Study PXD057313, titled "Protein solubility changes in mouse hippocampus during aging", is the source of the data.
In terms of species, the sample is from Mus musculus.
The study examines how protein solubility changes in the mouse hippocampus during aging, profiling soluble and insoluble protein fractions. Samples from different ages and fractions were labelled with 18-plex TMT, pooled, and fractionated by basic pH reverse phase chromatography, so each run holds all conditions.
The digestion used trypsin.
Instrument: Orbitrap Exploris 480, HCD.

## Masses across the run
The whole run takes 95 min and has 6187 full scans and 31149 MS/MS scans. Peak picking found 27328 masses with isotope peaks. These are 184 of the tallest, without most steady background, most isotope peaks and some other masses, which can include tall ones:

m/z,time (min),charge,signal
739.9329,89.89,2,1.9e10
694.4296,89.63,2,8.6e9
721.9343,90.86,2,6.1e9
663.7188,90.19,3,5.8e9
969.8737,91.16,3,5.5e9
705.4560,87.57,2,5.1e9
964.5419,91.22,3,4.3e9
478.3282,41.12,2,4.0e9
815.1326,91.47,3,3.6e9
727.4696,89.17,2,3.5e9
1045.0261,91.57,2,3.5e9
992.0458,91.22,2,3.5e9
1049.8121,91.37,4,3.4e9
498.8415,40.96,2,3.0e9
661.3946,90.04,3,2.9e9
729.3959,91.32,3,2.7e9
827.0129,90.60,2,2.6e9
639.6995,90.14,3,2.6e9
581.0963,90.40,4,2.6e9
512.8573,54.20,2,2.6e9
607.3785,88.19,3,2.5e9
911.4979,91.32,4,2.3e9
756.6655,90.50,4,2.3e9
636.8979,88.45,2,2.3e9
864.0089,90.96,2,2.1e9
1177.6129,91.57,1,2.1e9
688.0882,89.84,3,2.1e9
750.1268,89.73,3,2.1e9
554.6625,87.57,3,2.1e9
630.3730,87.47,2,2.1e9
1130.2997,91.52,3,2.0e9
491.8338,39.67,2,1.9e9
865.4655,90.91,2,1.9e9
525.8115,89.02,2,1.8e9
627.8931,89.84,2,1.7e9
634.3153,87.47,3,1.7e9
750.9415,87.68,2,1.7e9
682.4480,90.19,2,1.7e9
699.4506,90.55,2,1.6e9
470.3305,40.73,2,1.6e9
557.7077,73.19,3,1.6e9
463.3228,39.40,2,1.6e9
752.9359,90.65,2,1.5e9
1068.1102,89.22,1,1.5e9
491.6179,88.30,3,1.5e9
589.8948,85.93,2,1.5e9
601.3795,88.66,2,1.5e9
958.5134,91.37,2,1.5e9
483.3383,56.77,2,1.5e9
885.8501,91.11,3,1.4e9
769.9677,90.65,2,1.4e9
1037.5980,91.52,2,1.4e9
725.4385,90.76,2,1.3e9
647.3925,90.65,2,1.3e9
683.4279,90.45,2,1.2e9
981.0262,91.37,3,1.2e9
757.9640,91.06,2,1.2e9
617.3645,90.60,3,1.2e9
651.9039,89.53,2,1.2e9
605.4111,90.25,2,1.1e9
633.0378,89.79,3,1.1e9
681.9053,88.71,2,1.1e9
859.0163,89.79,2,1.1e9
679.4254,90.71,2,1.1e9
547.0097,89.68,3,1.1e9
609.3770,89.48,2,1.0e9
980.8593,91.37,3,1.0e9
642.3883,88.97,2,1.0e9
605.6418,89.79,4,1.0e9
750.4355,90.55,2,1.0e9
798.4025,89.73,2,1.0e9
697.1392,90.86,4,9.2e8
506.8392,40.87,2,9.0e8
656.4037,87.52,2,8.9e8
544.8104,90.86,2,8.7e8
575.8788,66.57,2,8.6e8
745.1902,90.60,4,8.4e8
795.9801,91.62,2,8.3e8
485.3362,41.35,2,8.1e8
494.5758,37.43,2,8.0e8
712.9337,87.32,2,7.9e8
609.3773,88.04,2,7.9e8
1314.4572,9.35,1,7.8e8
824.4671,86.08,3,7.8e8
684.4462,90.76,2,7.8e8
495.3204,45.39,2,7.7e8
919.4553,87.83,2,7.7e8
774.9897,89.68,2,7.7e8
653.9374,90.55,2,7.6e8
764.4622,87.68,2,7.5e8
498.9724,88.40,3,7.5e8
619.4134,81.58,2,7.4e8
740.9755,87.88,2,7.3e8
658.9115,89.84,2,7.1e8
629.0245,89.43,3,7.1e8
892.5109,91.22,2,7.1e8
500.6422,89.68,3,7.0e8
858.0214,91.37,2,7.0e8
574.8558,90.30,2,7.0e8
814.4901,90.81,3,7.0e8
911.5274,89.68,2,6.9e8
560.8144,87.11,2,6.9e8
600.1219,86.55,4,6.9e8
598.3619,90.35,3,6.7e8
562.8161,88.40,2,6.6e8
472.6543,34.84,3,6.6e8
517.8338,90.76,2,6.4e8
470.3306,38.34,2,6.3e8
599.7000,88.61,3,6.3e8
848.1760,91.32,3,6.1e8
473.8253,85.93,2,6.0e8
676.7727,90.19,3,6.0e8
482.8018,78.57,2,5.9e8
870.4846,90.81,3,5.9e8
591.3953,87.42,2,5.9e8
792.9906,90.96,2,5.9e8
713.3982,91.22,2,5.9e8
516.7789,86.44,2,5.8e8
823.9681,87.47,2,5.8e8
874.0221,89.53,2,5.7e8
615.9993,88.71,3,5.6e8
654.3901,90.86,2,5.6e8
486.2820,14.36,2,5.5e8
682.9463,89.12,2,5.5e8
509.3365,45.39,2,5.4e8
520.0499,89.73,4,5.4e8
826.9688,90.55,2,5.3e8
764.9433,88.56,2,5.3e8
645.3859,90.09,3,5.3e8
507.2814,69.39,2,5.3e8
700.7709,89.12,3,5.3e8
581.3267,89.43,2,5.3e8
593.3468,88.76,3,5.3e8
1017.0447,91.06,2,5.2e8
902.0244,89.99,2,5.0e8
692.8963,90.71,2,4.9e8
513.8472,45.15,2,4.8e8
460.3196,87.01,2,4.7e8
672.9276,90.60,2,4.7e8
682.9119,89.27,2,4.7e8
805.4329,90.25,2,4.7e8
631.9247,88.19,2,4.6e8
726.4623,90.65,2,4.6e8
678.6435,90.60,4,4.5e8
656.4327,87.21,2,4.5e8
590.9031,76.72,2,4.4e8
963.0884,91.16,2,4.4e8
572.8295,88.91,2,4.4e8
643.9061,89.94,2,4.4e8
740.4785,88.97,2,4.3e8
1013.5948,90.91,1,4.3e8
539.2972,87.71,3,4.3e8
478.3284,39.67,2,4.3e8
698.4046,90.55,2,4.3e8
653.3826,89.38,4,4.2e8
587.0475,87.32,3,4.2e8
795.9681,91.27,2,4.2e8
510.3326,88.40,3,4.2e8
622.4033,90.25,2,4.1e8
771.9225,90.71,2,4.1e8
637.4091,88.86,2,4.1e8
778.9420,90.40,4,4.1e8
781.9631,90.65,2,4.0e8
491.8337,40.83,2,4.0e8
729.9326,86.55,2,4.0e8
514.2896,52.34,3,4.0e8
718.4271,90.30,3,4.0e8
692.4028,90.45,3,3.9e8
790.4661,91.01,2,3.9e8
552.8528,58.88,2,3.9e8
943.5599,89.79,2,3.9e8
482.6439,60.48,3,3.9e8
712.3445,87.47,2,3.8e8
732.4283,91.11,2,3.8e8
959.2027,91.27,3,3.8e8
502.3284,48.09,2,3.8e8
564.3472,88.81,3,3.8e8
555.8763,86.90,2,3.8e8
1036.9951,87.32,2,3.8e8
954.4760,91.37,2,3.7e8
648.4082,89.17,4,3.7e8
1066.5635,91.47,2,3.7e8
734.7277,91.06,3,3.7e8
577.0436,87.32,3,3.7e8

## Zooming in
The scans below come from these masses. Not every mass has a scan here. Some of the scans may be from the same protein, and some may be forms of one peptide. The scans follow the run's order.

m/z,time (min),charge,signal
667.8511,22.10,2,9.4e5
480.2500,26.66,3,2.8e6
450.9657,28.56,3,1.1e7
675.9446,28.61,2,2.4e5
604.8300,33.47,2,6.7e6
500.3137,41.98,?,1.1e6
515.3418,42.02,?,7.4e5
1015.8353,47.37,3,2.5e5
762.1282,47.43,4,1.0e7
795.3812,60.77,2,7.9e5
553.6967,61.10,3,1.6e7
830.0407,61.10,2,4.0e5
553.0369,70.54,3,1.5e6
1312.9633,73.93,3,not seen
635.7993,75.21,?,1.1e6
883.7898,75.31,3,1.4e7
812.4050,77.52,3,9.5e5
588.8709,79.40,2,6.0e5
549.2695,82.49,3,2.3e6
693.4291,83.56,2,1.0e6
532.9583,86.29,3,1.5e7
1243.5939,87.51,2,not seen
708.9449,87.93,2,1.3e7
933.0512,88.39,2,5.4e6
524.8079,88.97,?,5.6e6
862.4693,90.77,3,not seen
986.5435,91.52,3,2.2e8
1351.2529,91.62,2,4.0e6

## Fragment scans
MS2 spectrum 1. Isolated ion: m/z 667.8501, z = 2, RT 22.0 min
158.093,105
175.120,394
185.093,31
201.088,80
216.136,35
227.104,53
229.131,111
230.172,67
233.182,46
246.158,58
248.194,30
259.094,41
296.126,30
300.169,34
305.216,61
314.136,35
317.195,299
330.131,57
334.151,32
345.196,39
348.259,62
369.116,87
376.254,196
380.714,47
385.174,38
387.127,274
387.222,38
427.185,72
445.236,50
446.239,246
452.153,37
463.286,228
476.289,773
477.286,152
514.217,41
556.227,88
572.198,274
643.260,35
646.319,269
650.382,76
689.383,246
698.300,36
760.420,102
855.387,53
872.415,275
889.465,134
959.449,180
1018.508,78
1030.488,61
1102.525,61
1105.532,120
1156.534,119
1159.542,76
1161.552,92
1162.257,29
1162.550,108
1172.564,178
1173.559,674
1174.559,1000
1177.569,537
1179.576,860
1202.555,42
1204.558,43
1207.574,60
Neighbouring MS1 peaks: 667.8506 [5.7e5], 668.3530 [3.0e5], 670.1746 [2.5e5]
Fragment ions: 175.12 -> y1 | 246.16 -> y2 | 317.20 -> y3 | 446.24 -> y4 | 646.32 -> y6 | 872.42 -> y8 | 959.45 -> y9 | 376.25 -> b1 | 463.29 -> b2 | 689.38 -> b4 | 760.42 -> b5 | 889.47 -> b6 | 1018.51 -> b7 | 158.09 -> y1-NH3 | 229.13 -> y2-NH3 | 300.17 -> y3-NH3 | 855.39 -> y8-NH3 | 348.26 -> a1 | 296.13 -> internal-SPE-H2O | 314.14 -> internal-SPE | 330.13 -> internal-EAE | 385.17 -> internal-SPEA | 427.19 -> internal-PEAE | 556.23 -> internal-PEAEE | 305.22 -> tag ion
Best candidate: [+304.2071]-ASPEAEEAAR (0.99)

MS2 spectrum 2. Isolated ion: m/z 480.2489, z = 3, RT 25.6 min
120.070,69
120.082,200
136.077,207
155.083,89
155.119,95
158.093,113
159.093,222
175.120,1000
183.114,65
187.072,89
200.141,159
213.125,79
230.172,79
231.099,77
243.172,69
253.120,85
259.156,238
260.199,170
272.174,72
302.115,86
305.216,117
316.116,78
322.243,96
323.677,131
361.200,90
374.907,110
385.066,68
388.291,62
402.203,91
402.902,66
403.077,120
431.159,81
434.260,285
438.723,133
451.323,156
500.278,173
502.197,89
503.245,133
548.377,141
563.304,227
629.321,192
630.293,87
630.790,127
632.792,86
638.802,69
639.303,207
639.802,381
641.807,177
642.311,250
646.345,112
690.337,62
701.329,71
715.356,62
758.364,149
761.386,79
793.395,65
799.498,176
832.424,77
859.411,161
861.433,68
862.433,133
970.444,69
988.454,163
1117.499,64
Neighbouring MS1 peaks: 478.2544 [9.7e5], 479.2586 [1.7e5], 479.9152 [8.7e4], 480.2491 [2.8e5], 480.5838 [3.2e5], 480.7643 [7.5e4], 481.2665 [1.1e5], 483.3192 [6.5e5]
Fragment ions: 175.12 -> y1 | 259.16 -> y3 2+ | 646.35 -> y4 | 323.68 -> y4 2+ | 438.72 -> y6 2+ | 503.25 -> y7 2+ | 434.26 -> b1 | 563.30 -> b2 | 793.40 -> b4 | 158.09 -> y1-NH3 | 500.28 -> y3-NH3 | 629.32 -> y4-NH3 | 758.36 -> y5-NH3 | 859.41 -> y6-NH3 | 988.45 -> y7-NH3 | 159.09 -> W immonium | 305.22 -> tag ion
Best candidate: [+304.2071]-EETEEWRR (0.98)

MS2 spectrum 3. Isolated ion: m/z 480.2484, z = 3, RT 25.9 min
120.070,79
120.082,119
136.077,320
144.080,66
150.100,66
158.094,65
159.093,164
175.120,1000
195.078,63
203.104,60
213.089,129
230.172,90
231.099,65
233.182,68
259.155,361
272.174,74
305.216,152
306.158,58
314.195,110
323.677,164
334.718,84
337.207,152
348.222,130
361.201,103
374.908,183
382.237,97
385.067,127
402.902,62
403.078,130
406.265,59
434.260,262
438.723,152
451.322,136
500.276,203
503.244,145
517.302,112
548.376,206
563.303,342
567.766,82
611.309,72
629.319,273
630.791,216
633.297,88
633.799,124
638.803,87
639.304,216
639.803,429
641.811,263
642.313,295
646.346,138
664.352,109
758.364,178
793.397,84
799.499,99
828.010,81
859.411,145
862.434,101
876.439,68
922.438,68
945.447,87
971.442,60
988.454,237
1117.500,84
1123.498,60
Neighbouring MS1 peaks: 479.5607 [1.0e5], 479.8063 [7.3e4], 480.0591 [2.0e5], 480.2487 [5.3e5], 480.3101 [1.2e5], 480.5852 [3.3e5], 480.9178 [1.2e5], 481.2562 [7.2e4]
Same precursor as scan 2 and at about the same time. Shared peaks include that scan's b2, b4, y1, y3 2+, y4, y4 2+, y6 2+ and y7 2+.
Fragment ions: 175.12 -> y1 | 517.30 -> y3 | 259.16 -> y3 2+ | 646.35 -> y4 | 323.68 -> y4 2+ | 876.44 -> y6 | 438.72 -> y6 2+ | 503.24 -> y7 2+ | 434.26 -> b1 | 563.30 -> b2 | 664.35 -> b3 | 793.40 -> b4 | 922.44 -> b5 | 158.09 -> y1-NH3 | 314.20 -> y2-NH3 | 500.28 -> y3-NH3 | 629.32 -> y4-NH3 | 758.36 -> y5-NH3 | 859.41 -> y6-NH3 | 988.45 -> y7-NH3 | 406.27 -> a1 | 203.10 -> internal-ET-CO | 213.09 -> internal-ET-H2O | 231.10 -> internal-ET | 159.09 -> W immonium | 305.22 -> tag ion
Best candidate: [+304.2071]-EETEEWRR (0.98)

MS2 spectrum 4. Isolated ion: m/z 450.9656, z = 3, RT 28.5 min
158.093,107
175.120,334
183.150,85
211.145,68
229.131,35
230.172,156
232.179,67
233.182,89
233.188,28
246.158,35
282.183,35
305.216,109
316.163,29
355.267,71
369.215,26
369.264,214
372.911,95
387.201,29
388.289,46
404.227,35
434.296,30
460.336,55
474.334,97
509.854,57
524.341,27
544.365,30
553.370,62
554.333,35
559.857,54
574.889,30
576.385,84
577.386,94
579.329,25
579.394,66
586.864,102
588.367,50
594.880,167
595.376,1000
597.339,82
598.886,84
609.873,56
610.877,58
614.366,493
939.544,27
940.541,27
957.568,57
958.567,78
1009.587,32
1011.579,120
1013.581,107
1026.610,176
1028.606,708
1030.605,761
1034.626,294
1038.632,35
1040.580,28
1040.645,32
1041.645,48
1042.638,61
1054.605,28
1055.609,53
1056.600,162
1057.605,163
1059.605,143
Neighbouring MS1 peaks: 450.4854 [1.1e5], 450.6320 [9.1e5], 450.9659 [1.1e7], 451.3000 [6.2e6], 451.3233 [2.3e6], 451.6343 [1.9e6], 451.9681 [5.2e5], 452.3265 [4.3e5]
Fragment ions: 175.12 -> y1 | 246.16 -> y2 | 404.23 -> y4 | 614.37 -> y6 | 369.26 -> b1 2+ | 474.33 -> b3 2+ | 509.85 -> b4 2+ | 553.37 -> b5 2+ | 158.09 -> y1-NH3 | 229.13 -> y2-NH3 | 316.16 -> y3-NH3 | 387.20 -> y4-NH3 | 597.34 -> y6-NH3 | 544.37 -> b5-H2O 2+ | 282.18 -> internal-PIA | 369.22 -> internal-PIAS | 305.22 -> tag ion
Best candidate: [+304.2071]-K[+304.2071]PIASAR (0.95)

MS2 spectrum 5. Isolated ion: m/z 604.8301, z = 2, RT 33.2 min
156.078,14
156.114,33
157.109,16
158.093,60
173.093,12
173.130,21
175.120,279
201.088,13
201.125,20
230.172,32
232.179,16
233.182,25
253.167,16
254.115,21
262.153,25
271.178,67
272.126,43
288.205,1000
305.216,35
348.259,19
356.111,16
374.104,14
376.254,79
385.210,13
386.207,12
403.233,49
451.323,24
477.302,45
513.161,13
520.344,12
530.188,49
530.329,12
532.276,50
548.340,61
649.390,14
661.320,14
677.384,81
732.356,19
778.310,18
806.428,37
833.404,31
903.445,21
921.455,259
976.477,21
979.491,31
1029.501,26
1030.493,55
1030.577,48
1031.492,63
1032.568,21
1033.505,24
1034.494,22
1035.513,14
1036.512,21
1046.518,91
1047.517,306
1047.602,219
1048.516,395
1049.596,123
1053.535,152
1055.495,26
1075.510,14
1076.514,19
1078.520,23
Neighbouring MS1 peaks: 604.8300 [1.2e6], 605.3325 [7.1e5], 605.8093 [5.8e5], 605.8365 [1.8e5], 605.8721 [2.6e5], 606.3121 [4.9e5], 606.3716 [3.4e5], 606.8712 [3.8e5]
Fragment ions: 175.12 -> y1 | 288.21 -> y2 | 403.23 -> y3 | 532.28 -> y4 | 661.32 -> y5 | 732.36 -> y6 | 833.40 -> y7 | 376.25 -> b1 | 477.30 -> b2 | 548.34 -> b3 | 677.38 -> b4 | 806.43 -> b5 | 921.46 -> b6 | 157.11 -> y1-H2O | 158.09 -> y1-NH3 | 271.18 -> y2-NH3 | 386.21 -> y3-NH3 | 530.33 -> b3-H2O | 903.45 -> b6-H2O | 348.26 -> a1 | 520.34 -> a3 | 649.39 -> a4 | 173.09 -> internal-TA | 201.09 -> internal-AE | 305.22 -> tag ion
Best candidate: [+304.2071]-ATAEEDLR (0.99)

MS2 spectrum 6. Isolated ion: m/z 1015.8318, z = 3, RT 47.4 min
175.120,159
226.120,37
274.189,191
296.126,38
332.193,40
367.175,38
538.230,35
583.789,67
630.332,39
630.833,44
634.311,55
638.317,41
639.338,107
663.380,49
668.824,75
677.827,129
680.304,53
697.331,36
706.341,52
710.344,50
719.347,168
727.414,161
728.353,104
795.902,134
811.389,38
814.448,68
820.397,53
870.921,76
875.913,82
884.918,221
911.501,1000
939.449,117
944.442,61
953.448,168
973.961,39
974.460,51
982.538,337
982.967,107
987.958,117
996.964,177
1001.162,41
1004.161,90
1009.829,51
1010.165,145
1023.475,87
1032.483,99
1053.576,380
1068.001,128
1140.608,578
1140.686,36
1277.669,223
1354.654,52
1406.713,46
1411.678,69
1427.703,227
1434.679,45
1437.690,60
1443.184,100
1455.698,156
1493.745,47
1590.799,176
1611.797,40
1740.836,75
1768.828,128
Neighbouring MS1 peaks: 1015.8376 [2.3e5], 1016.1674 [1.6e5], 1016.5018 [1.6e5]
Fragment ions: 175.12 -> y1 | 274.19 -> y2 | 727.41 -> y6 | 814.45 -> y7 | 911.50 -> y8 | 982.54 -> y9 | 1053.58 -> y10 | 1140.61 -> y11 | 1277.67 -> y12 | 639.34 -> y12 2+ | 1406.71 -> y13 | 1493.75 -> y14 | 1590.80 -> y15 | 795.90 -> y15 2+ | 663.38 -> b3 | 332.19 -> b3 2+ | 583.79 -> b8 2+ | 634.31 -> b9 2+ | 1354.65 -> b10 | 677.83 -> b10 2+ | 1455.70 -> b11 | 728.35 -> b11 2+ | 820.40 -> b13 2+ | 1768.83 -> b14 | 884.92 -> b14 2+ | 953.45 -> b15 2+ | 996.96 -> b16 2+ | 1032.48 -> b17 2+ | 1068.00 -> b18 2+ | 630.33 -> y12-H2O 2+ | 668.82 -> b10-H2O 2+ | 1437.69 -> b11-H2O | 719.35 -> b11-H2O 2+ | 811.39 -> b13-H2O 2+ | 875.91 -> b14-H2O 2+ | 944.44 -> b15-H2O 2+ | 987.96 -> b16-H2O 2+ | 1023.48 -> b17-H2O 2+ | 1427.70 -> a11 | 1740.84 -> a14 | 1009.83 -> prec-H2O 3+ | 1010.17 -> prec-NH3 3+ | 226.12 -> internal-PQ | 367.18 -> internal-HSAA | 538.23 -> internal-PSEHS | 638.32 -> internal-PSPQVE | 630.83 -> y12-H2O 2+ iso1
Best candidate: [+304.2071]-SRDESASETSTPSEHSAAPSPQVEVR (0.99)

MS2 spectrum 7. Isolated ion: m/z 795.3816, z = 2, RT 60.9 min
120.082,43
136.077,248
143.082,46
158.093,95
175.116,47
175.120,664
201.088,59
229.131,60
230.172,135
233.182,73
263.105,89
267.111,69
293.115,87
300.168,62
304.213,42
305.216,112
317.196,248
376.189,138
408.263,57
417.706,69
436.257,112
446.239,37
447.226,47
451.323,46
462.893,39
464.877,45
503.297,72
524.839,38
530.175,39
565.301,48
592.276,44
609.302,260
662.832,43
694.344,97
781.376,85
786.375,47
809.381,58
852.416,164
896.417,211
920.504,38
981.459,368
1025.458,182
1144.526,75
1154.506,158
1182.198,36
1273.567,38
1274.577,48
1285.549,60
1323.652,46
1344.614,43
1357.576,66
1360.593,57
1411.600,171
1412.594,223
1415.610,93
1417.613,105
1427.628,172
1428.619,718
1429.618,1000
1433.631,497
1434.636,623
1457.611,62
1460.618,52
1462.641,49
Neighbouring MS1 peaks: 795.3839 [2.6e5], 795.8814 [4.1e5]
Fragment ions: 175.12 -> y1 | 317.20 -> y3 | 446.24 -> y4 | 609.30 -> y5 | 809.38 -> y7 | 896.42 -> y8 | 1025.46 -> y9 | 1154.51 -> y10 | 436.26 -> b1 | 565.30 -> b2 | 694.34 -> b3 | 781.38 -> b4 | 852.42 -> b5 | 981.46 -> b6 | 1144.53 -> b7 | 1273.57 -> b8 | 1344.61 -> b9 | 158.09 -> y1-NH3 | 229.13 -> y2-NH3 | 300.17 -> y3-NH3 | 592.28 -> y5-NH3 | 408.26 -> a1 | 786.38 -> prec-H2O 2+ | 136.08 -> Y immonium | 305.22 -> tag ion | 1274.58 -> b8 iso1
Best candidate: [+304.2071]-MEESAEYEAAR (0.99)

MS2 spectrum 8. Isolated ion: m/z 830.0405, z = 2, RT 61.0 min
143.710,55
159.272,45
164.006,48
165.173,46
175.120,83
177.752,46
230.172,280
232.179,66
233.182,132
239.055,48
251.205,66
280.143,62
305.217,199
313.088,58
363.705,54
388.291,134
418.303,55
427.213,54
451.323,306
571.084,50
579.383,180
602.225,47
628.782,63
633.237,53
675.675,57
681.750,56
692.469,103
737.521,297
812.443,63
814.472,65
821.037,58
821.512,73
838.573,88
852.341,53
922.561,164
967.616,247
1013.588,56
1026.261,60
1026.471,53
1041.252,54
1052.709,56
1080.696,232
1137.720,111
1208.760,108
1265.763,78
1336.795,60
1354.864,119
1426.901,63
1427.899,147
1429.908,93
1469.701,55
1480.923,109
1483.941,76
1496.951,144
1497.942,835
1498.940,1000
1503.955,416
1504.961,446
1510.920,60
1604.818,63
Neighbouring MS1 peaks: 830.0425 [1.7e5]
Fragment ions: 451.32 -> y1 | 579.38 -> y3 | 692.47 -> y4 | 821.51 -> y5 | 922.56 -> y6 | 737.52 -> b1 | 838.57 -> b2 | 967.62 -> b3 | 1080.70 -> b4 | 1137.72 -> b5 | 1208.76 -> b6 | 1052.71 -> a4 | 821.04 -> prec-H2O 2+ | 305.22 -> tag ion
Best candidate: [+304.2071]-K[+304.2071]TELGAK[+304.2071] (0.98)

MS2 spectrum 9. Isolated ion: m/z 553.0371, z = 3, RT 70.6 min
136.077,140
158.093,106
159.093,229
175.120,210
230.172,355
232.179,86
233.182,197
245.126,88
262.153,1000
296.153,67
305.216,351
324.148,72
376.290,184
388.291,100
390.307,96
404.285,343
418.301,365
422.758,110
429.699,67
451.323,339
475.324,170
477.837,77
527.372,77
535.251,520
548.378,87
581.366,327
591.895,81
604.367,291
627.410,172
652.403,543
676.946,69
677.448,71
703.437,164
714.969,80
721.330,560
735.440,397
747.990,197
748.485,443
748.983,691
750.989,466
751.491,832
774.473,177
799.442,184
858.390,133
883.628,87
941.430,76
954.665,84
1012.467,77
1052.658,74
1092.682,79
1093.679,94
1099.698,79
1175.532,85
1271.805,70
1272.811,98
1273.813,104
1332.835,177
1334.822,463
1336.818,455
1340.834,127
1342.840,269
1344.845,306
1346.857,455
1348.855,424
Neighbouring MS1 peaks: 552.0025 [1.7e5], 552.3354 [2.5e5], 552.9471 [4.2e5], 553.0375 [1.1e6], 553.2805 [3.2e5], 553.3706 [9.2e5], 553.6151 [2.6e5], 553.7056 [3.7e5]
Fragment ions: 451.32 -> y1 | 883.63 -> y2 | 954.67 -> y3 | 477.84 -> y3 2+ | 527.37 -> y4 2+ | 591.90 -> y5 2+ | 627.41 -> y6 2+ | 404.29 -> b1 | 475.32 -> b2 | 604.37 -> b3 | 703.44 -> b4 | 774.47 -> b5 | 376.29 -> a1 | 305.22 -> tag ion
Best candidate: [+304.2071]-VAEVAK[+304.2071]K[+304.2071] (0.90)

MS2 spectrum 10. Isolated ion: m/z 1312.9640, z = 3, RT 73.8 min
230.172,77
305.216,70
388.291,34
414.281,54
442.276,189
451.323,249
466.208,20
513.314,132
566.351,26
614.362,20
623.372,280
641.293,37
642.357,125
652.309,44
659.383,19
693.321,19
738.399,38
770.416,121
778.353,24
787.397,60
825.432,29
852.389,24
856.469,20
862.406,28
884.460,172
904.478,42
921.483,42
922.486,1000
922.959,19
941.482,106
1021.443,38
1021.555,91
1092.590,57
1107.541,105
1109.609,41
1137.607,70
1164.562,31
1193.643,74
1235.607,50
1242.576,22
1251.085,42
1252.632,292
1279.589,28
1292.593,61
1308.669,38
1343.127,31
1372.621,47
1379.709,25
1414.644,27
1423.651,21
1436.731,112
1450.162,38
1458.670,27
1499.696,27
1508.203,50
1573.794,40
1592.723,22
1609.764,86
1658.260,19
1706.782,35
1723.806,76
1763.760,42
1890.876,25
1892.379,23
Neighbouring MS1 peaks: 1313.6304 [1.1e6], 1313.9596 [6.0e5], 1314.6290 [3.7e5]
Fragment ions: 451.32 -> y1 | 566.35 -> y2 | 623.37 -> y3 | 738.40 -> y4 | 825.43 -> y5 | 922.49 -> y6 | 1021.56 -> y7 | 1092.59 -> y8 | 1193.64 -> y9 | 1308.67 -> y10 | 1379.71 -> y11 | 1436.73 -> y12 | 1573.79 -> y13 | 787.40 -> y13 2+ | 922.96 -> y16 2+ | 1107.54 -> y20 2+ | 1164.56 -> y21 2+ | 1343.13 -> y25 2+ | 442.28 -> b1 | 513.31 -> b2 | 642.36 -> b3 | 770.42 -> b4 | 884.46 -> b5 | 941.48 -> b6 | 1137.61 -> b8 | 1252.63 -> b9 | 1609.76 -> b13 | 1723.81 -> b14 | 862.41 -> b14 2+ | 1251.09 -> b22 2+ | 1279.59 -> b23 2+ | 1372.62 -> b25 2+ | 1458.67 -> b27 2+ | 1508.20 -> b28 2+ | 904.48 -> y6-H2O | 1235.61 -> b9-NH3 | 1592.72 -> b13-NH3 | 1706.78 -> b14-NH3 | 1242.58 -> b22-NH3 2+ | 1414.64 -> b26-NH3 2+ | 1499.70 -> b28-NH3 2+ | 414.28 -> a1 | 614.36 -> a3 | 856.47 -> a5 | 1109.61 -> a8 | 305.22 -> tag ion
Best candidate: [+304.2071]-HAEQNGPVDGQGDNPGSQAAEHGADTAVPSDGDK[+304.2071] (0.99)

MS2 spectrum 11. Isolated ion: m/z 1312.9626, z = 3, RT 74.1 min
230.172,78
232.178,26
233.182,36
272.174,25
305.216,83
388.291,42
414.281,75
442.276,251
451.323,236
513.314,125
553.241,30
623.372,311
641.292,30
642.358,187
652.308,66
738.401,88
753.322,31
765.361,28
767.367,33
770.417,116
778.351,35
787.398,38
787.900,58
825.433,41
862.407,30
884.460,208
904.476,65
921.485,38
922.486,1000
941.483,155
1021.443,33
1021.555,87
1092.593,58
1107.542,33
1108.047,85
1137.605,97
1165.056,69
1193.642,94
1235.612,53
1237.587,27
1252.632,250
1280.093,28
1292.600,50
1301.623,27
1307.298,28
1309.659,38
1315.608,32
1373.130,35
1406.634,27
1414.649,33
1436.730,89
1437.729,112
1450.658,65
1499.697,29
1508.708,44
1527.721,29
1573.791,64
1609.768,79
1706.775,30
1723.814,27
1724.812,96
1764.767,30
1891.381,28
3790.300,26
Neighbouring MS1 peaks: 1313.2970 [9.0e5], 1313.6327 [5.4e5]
The same precursor as scan 10 and at about the same time. Shared peaks include scan 10's y6, y7, y8, y9, y12, y13, y13 2+ and y20 2+.
Fragment ions: 451.32 -> y1 | 623.37 -> y3 | 738.40 -> y4 | 825.43 -> y5 | 922.49 -> y6 | 1021.56 -> y7 | 1092.59 -> y8 | 1193.64 -> y9 | 1436.73 -> y12 | 1573.79 -> y13 | 787.40 -> y13 2+ | 1107.54 -> y20 2+ | 442.28 -> b1 | 513.31 -> b2 | 642.36 -> b3 | 770.42 -> b4 | 884.46 -> b5 | 941.48 -> b6 | 1137.61 -> b8 | 1252.63 -> b9 | 1309.66 -> b10 | 1609.77 -> b13 | 1723.81 -> b14 | 862.41 -> b14 2+ | 904.48 -> y6-H2O | 1235.61 -> b9-NH3 | 1706.78 -> b14-NH3 | 1499.70 -> b28-NH3 2+ | 414.28 -> a1 | 1307.30 -> prec-NH3 3+ | 305.22 -> tag ion | 787.90 -> y13 2+ iso1 | 1437.73 -> y12 iso1
Best candidate: [+304.2071]-HAEQNGPVDGQGDNPGSQAAEHGADTAVPSDGDK[+304.2071] (0.99)

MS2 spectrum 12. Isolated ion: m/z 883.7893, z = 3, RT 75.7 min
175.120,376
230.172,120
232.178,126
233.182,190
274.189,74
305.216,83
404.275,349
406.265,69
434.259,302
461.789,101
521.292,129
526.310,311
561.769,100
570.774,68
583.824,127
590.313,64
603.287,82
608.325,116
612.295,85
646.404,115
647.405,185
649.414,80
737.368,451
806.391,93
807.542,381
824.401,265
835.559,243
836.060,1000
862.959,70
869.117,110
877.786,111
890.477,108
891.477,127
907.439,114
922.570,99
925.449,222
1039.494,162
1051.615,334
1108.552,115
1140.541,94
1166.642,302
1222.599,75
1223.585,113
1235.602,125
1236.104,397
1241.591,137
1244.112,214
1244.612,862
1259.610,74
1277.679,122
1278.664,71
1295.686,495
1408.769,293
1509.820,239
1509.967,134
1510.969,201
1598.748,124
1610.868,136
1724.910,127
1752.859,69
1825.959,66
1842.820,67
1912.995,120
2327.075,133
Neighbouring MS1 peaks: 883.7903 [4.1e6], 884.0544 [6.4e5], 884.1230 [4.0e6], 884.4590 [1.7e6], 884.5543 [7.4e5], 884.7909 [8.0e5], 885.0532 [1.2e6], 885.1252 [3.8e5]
Fragment ions: 175.12 -> y1 | 274.19 -> y2 | 807.54 -> y4 | 404.28 -> y4 2+ | 922.57 -> y5 | 461.79 -> y5 2+ | 1051.62 -> y6 | 526.31 -> y6 2+ | 1166.64 -> y7 | 583.82 -> y7 2+ | 1295.69 -> y8 | 1408.77 -> y9 | 1509.82 -> y10 | 1610.87 -> y11 | 1724.91 -> y12 | 862.96 -> y12 2+ | 1825.96 -> y13 | 1913.00 -> y14 | 1108.55 -> y17 2+ | 434.26 -> b1 | 521.29 -> b2 | 608.33 -> b3 | 737.37 -> b4 | 824.40 -> b5 | 925.45 -> b6 | 1039.49 -> b7 | 1140.54 -> b8 | 1241.59 -> b9 | 1598.75 -> b12 | 1842.82 -> b14 | 1277.68 -> y8-H2O | 1278.66 -> y8-NH3 | 590.31 -> b3-H2O | 806.39 -> b5-H2O | 907.44 -> b6-H2O | 1223.59 -> b9-H2O | 406.27 -> a1 | 877.79 -> prec-H2O 3+ | 305.22 -> tag ion
Best candidate: [+304.2071]-ESSESTNTTIEDEDTK[+304.2071]VR (0.99)

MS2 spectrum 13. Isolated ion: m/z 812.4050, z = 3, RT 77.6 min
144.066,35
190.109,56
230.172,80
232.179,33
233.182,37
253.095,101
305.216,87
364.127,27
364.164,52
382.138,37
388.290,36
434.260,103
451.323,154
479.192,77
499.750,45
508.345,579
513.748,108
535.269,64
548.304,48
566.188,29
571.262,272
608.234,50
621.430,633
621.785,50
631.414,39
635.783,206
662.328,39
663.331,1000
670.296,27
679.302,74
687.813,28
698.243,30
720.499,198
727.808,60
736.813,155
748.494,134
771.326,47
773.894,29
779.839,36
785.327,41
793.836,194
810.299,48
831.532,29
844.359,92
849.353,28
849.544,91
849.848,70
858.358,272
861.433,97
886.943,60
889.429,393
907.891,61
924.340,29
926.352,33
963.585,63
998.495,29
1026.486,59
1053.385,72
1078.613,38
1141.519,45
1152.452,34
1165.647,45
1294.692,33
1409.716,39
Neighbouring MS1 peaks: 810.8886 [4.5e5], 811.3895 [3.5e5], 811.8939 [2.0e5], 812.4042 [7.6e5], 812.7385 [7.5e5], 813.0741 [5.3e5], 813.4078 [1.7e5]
Fragment ions: 451.32 -> y1 | 508.35 -> y2 | 621.43 -> y3 | 720.50 -> y4 | 849.54 -> y5 | 963.59 -> y6 | 1078.61 -> y7 | 1165.65 -> y8 | 1294.69 -> y9 | 1409.72 -> y10 | 773.89 -> y11 2+ | 886.94 -> y13 2+ | 434.26 -> b1 | 548.30 -> b2 | 663.33 -> b3 | 889.43 -> b5 | 1026.49 -> b6 | 513.75 -> b6 2+ | 1141.52 -> b7 | 571.26 -> b7 2+ | 635.78 -> b8 2+ | 679.30 -> b9 2+ | 736.81 -> b10 2+ | 793.84 -> b11 2+ | 858.36 -> b12 2+ | 907.89 -> b13 2+ | 831.53 -> y5-H2O | 670.30 -> b9-H2O 2+ | 727.81 -> b10-H2O 2+ | 785.33 -> b11-NH3 2+ | 849.35 -> b12-H2O 2+ | 849.85 -> b12-NH3 2+ | 861.43 -> a5 | 998.50 -> a6 | 253.10 -> internal-HD | 364.13 -> internal-EHD-H2O | 364.16 -> internal-PEH | 382.14 -> internal-EHD | 479.19 -> internal-DPEH | 608.23 -> internal-PEHDE | 305.22 -> tag ion
Best candidate: [+304.2071]-ENDPEHDESDNEVLGK[+304.2071] (0.99)

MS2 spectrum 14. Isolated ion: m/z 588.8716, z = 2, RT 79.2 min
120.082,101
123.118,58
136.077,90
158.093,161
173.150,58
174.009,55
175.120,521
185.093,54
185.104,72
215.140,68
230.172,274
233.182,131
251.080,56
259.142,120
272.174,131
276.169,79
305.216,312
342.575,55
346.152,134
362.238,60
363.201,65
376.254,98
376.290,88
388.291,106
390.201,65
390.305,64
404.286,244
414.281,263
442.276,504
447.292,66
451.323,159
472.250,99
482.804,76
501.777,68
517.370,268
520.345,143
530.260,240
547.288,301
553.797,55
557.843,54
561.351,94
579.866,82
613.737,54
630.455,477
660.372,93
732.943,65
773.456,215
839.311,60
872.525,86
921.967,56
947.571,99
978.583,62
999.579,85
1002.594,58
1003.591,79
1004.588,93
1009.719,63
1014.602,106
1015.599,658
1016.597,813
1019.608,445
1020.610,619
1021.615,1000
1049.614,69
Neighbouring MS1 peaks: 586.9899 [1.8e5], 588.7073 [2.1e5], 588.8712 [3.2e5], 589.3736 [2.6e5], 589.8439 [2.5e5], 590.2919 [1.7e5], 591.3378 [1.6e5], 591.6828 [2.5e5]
Fragment ions: 175.12 -> y1 | 276.17 -> y2 | 363.20 -> y3 | 547.29 -> y5 | 660.37 -> y6 | 773.46 -> y7 | 404.29 -> b1 | 517.37 -> b2 | 630.46 -> b3 | 158.09 -> y1-NH3 | 259.14 -> y2-NH3 | 530.26 -> y5-NH3 | 376.29 -> a1 | 579.87 -> prec-H2O 2+ | 305.22 -> tag ion
Best candidate: [+304.2071]-VLLPSSTR (0.98)

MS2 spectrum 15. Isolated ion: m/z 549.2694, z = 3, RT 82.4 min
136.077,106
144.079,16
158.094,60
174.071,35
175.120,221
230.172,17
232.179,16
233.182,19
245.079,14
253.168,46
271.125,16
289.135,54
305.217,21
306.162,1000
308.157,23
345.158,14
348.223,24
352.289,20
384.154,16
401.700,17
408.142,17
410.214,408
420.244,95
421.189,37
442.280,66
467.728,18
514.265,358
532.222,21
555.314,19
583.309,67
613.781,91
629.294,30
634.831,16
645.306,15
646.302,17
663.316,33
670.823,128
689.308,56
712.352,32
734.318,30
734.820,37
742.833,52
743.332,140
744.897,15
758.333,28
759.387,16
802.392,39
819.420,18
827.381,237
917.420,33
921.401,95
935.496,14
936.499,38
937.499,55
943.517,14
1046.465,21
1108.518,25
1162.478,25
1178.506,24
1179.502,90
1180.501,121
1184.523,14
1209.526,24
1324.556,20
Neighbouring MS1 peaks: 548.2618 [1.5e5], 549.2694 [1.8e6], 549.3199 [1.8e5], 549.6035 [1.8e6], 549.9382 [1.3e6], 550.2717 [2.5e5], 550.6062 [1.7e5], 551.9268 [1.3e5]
Fragment ions: 175.12 -> y1 | 306.16 -> y2 | 421.19 -> y3 | 819.42 -> y6 | 410.21 -> y6 2+ | 467.73 -> y7 2+ | 613.78 -> y9 2+ | 420.24 -> b1 | 583.31 -> b2 | 712.35 -> b3 | 827.38 -> b4 | 670.82 -> b8 2+ | 158.09 -> y1-NH3 | 289.14 -> y2-NH3 | 532.22 -> y4-H2O | 689.31 -> y5-NH3 | 345.16 -> y5-NH3 2+ | 802.39 -> y6-NH3 | 401.70 -> y6-NH3 2+ | 917.42 -> y7-NH3 | 1046.47 -> y8-NH3 | 1209.53 -> y9-NH3 | 555.31 -> a2 | 245.08 -> internal-ED | 408.14 -> internal-YED | 514.27 -> internal-EDLR | 136.08 -> Y immonium | 305.22 -> tag ion
Best candidate: [+304.2071]-DYEDLREDMR (0.99)

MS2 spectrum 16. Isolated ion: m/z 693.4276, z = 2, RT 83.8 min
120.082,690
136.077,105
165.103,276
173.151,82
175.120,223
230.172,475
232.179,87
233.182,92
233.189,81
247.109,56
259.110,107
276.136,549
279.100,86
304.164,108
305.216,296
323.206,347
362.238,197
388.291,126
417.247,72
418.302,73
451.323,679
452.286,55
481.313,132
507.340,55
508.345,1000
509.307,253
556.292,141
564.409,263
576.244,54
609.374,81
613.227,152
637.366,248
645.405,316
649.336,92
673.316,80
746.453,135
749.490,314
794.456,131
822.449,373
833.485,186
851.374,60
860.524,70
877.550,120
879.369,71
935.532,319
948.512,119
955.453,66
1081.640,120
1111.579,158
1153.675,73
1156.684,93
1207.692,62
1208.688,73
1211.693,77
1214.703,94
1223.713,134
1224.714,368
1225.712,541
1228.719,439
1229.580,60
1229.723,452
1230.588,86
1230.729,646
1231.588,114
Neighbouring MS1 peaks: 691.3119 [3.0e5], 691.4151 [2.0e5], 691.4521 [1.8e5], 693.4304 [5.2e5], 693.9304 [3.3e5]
Fragment ions: 451.32 -> y1 | 564.41 -> y2 | 749.49 -> y4 | 877.55 -> y5 | 362.24 -> b1 | 509.31 -> b2 | 637.37 -> b3 | 822.45 -> b5 | 935.53 -> b6 | 860.52 -> y5-NH3 | 481.31 -> a2 | 609.37 -> a3 | 794.46 -> a5 | 120.08 -> F immonium | 305.22 -> tag ion
Best candidate: [+304.2071]-GFQGQLK[+304.2071] (0.90)

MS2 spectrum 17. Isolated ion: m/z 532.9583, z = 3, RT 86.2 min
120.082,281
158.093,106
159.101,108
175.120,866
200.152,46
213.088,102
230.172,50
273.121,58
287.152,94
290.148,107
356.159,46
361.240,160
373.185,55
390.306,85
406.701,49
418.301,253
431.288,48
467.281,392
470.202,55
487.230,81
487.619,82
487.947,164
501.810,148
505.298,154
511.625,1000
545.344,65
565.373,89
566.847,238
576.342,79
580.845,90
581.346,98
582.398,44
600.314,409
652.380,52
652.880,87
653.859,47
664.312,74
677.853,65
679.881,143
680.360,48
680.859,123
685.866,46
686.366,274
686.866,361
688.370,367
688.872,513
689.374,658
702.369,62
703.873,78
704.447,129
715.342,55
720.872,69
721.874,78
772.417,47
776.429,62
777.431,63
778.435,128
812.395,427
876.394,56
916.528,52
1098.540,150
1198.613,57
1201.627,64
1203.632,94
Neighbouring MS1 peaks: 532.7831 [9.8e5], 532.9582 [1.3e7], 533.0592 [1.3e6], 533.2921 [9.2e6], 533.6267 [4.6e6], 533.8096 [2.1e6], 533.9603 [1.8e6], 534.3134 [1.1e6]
Fragment ions: 175.12 -> y1 | 290.15 -> y2 | 664.31 -> y5 | 876.39 -> y7 | 418.30 -> b1 | 565.37 -> b2 | 361.24 -> b3 2+ | 467.28 -> b5 2+ | 580.85 -> b7 2+ | 158.09 -> y1-NH3 | 273.12 -> y2-NH3 | 373.19 -> y3-CH4SO | 487.23 -> y4-CH4SO | 600.31 -> y5-CH4SO | 715.34 -> y6-CH4SO | 812.40 -> y7-CH4SO | 704.45 -> b3-NH3 | 916.53 -> b5-NH3 | 390.31 -> a1 | 511.63 -> prec-CH4SO 3+ | 120.08 -> F immonium | 581.35 -> b7 2+ iso1
Best candidate: [+304.2071]-LFRPDLNM[+15.9949]DR (0.99)

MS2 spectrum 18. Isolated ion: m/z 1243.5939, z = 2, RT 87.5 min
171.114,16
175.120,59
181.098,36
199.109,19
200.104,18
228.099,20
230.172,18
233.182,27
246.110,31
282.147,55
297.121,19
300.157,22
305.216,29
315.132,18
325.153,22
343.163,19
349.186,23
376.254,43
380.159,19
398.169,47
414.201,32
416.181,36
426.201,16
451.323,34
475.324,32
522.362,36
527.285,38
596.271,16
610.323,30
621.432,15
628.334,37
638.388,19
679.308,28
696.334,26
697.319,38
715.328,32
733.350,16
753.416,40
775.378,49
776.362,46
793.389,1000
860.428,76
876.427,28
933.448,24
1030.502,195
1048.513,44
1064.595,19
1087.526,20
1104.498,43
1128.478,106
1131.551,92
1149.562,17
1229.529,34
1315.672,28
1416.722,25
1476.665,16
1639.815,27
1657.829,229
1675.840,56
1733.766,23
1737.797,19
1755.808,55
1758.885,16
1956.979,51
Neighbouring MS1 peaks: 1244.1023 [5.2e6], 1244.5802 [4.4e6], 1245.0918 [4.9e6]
Fragment ions: 175.12 -> y1 | 860.43 -> y8 | 1104.50 -> y10 | 1476.67 -> y14 | 1733.77 -> y16 | 376.25 -> b1 | 475.32 -> b2 | 638.39 -> b3 | 753.42 -> b4 | 305.22 -> tag ion
Best candidate: [+304.2071]-AVYDEQGTVDEDSAGLNQDR (0.90)

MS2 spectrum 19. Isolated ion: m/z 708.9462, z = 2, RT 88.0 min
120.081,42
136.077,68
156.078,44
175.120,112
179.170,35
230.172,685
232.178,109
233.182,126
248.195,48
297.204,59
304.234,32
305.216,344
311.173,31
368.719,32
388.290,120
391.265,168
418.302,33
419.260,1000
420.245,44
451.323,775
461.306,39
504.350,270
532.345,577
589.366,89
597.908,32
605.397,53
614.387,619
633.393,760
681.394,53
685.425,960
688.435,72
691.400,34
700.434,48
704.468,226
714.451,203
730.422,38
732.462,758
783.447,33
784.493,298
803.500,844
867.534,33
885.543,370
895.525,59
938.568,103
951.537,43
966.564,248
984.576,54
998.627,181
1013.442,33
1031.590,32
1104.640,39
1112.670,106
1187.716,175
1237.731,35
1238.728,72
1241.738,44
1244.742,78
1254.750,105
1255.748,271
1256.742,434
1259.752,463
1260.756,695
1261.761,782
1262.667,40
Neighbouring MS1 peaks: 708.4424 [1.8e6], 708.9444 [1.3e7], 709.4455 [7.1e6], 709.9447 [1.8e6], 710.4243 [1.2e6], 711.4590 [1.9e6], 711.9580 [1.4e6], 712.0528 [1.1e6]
Fragment ions: 451.32 -> y1 | 614.39 -> y2 | 685.43 -> y3 | 784.49 -> y4 | 885.54 -> y5 | 998.63 -> y6 | 419.26 -> b1 | 532.35 -> b2 | 633.39 -> b3 | 732.46 -> b4 | 803.50 -> b5 | 966.56 -> b6 | 867.53 -> y5-H2O | 714.45 -> b4-H2O | 391.27 -> a1 | 504.35 -> a2 | 605.40 -> a3 | 704.47 -> a4 | 938.57 -> a6 | 700.43 -> prec-NH3 2+ | 136.08 -> Y immonium | 305.22 -> tag ion
Best candidate: [+304.2071]-NITVAYK[+304.2071] (0.99)

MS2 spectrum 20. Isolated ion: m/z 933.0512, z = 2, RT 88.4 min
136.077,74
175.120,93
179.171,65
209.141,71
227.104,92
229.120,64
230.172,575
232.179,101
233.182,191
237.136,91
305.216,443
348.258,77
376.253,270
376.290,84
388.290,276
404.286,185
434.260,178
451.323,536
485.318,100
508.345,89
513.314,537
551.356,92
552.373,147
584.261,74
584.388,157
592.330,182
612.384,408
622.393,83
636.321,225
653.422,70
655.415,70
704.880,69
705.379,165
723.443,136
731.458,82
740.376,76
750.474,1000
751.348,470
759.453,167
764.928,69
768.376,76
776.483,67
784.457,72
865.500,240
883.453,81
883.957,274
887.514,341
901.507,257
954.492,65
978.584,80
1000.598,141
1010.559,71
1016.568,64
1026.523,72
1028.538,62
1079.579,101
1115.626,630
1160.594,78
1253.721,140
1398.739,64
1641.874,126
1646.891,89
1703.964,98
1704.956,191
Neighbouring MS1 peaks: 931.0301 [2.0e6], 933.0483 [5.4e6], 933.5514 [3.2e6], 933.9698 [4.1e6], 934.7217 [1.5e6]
Fragment ions: 451.32 -> y1 | 552.37 -> y2 | 653.42 -> y3 | 750.47 -> y4 | 865.50 -> y5 | 978.58 -> y6 | 1253.72 -> y8 | 376.25 -> b1 | 513.31 -> b2 | 612.38 -> b3 | 759.45 -> b4 | 887.51 -> b5 | 1000.60 -> b6 | 1115.63 -> b7 | 348.26 -> a1 | 485.32 -> a2 | 584.39 -> a3 | 731.46 -> a4 | 209.14 -> internal-HV-CO | 229.12 -> internal-ID | 237.14 -> internal-HV | 305.22 -> tag ion
Best candidate: [+304.2071]-AHVFQIDPTTK[+304.2071] (0.99)

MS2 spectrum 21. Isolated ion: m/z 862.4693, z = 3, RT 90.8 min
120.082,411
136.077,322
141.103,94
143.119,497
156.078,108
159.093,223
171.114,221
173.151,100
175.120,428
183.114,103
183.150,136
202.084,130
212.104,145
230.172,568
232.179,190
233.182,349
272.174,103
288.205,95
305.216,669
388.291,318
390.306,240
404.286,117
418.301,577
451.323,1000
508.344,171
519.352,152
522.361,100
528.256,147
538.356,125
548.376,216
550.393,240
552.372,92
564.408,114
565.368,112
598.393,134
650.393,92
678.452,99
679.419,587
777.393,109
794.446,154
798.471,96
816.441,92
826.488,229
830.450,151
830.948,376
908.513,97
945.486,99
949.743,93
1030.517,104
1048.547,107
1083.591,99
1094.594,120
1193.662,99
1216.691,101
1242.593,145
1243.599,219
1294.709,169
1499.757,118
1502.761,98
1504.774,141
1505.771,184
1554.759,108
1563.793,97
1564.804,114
Fragment ions: 451.32 -> y1 | 679.42 -> y3 | 826.49 -> y4 | 1083.59 -> y6 | 418.30 -> b1 | 519.35 -> b2 | 650.39 -> b3 | 794.45 -> b5 | 1094.59 -> b9 | 1193.66 -> b10 | 1294.71 -> b11 | 945.49 -> b16-NH3 2+ | 390.31 -> a1 | 202.08 -> internal-GSG | 120.08 -> F immonium | 305.22 -> tag ion
Best candidate: [+304.2071]-LTMGSVGSGVTHAQEFPMK[+304.2071] (0.99)

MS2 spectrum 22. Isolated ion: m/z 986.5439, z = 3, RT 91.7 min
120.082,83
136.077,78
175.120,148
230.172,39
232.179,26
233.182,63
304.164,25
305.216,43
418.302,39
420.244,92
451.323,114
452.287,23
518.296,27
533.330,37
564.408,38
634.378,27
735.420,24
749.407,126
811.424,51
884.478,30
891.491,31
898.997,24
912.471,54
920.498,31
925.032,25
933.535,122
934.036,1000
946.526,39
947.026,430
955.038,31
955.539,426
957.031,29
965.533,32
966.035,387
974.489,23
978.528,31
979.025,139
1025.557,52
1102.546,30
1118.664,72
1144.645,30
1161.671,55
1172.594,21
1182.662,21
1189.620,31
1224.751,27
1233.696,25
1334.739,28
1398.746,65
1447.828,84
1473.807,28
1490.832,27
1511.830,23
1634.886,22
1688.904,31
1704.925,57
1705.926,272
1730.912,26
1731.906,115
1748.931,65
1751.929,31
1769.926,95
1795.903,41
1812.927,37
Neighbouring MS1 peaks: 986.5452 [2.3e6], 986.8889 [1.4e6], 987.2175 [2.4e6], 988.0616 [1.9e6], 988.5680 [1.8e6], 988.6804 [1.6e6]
Fragment ions: 175.12 -> y1 | 735.42 -> y7 | 1224.75 -> y9 | 452.29 -> b1 | 811.42 -> b4 | 974.49 -> b5 | 1102.55 -> b6 | 120.08 -> F immonium | 136.08 -> Y immonium | 305.22 -> tag ion
Best candidate: [+304.2071]-FTEEYQLFEELGK[+304.2071]GAFSVVR (0.80)

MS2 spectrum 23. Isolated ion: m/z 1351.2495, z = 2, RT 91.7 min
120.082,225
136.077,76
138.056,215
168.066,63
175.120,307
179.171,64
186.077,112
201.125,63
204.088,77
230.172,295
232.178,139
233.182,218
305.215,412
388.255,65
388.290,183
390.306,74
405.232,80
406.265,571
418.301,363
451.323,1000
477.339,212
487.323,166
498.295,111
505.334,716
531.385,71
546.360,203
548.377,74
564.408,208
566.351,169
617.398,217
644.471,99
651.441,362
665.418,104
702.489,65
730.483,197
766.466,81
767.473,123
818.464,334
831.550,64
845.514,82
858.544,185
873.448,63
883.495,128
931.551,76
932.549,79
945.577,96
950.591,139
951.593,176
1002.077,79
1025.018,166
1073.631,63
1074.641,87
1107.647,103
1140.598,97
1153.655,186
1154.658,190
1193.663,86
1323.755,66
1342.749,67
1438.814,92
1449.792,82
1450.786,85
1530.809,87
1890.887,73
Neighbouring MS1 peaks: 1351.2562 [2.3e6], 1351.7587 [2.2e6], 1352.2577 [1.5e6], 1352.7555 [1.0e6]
Fragment ions: 451.32 -> y1 | 566.35 -> y2 | 665.42 -> y3 | 883.50 -> y5 | 1140.60 -> y7 | 418.30 -> b1 | 546.36 -> b2 | 617.40 -> b3 | 730.48 -> b4 | 858.54 -> b5 | 945.58 -> b6 | 1073.63 -> b7 | 390.31 -> a1 | 702.49 -> a4 | 1342.75 -> prec-NH3 2+ | 120.08 -> F immonium | 305.22 -> tag ion
Best candidate: [+304.2071]-LQALQSQVEFLEQSMVDK[+304.2071] (0.99)

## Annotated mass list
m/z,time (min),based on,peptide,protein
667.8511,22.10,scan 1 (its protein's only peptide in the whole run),[+304.2071]-ASPEAEEAAR,Spred3 (rests on one peptide)
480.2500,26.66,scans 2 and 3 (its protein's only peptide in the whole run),[+304.2071]-EETEEWRR,Specc1 (rests on one peptide)
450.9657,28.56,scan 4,[+304.2071]-K[+304.2071]PIASAR,Hp1bp3
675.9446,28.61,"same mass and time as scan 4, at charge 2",[+304.2071]-K[+304.2071]PIASAR,Hp1bp3
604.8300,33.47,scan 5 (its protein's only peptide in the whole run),[+304.2071]-ATAEEDLR,Agap1 (rests on one peptide)
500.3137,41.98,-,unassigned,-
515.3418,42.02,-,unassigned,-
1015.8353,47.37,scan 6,[+304.2071]-SRDESASETSTPSEHSAAPSPQVEVR,Myo18a
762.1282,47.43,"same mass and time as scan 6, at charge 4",[+304.2071]-SRDESASETSTPSEHSAAPSPQVEVR,Myo18a
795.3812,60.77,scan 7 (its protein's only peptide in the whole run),[+304.2071]-MEESAEYEAAR,Tada2b (rests on one peptide)
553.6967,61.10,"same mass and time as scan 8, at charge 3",[+304.2071]-K[+304.2071]TELGAK[+304.2071],Eif3a
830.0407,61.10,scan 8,[+304.2071]-K[+304.2071]TELGAK[+304.2071],Eif3a
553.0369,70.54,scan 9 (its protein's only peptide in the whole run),[+304.2071]-VAEVAK[+304.2071]K[+304.2071],Hmgcl (rests on one peptide)
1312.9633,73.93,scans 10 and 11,[+304.2071]-HAEQNGPVDGQGDNPGSQAAEHGADTAVPSDGDK[+304.2071],Hspa4
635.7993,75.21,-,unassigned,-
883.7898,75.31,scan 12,[+304.2071]-ESSESTNTTIEDEDTK[+304.2071]VR,Camk2a
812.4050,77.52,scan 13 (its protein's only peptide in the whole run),[+304.2071]-ENDPEHDESDNEVLGK[+304.2071],Osbpl8 (rests on one peptide)
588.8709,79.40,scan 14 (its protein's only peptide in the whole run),[+304.2071]-VLLPSSTR,Cic (rests on one peptide)
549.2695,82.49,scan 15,[+304.2071]-DYEDLREDMR,Lamc1
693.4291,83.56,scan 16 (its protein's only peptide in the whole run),[+304.2071]-GFQGQLK[+304.2071],Oplah (rests on one peptide)
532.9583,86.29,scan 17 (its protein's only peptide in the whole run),[+304.2071]-LFRPDLNM[+15.9949]DR,Bcat1 (rests on one peptide)
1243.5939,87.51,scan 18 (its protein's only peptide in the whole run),[+304.2071]-AVYDEQGTVDEDSAGLNQDR,Dnajc9 (rests on one peptide)
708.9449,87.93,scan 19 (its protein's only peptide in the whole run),[+304.2071]-NITVAYK[+304.2071],Tex264 (rests on one peptide)
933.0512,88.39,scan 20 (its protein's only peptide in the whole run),[+304.2071]-AHVFQIDPTTK[+304.2071],Homer3 (rests on one peptide)
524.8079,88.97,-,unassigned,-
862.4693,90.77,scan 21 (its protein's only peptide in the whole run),[+304.2071]-LTMGSVGSGVTHAQEFPMK[+304.2071],Lzts3 (rests on one peptide)
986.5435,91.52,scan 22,[+304.2071]-FTEEYQLFEELGK[+304.2071]GAFSVVR (uncertain),"Camk2a, if the peptide is right"
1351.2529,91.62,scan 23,[+304.2071]-LQALQSQVEFLEQSMVDK[+304.2071],Myo18a

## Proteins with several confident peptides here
- Scans 6 and 23: 2 peptides of Unconventional myosin-XVIIIa (Myo18a, Q9JMH9). These scans cover residues 145-170 and 1793-1810 of its 2050 residues.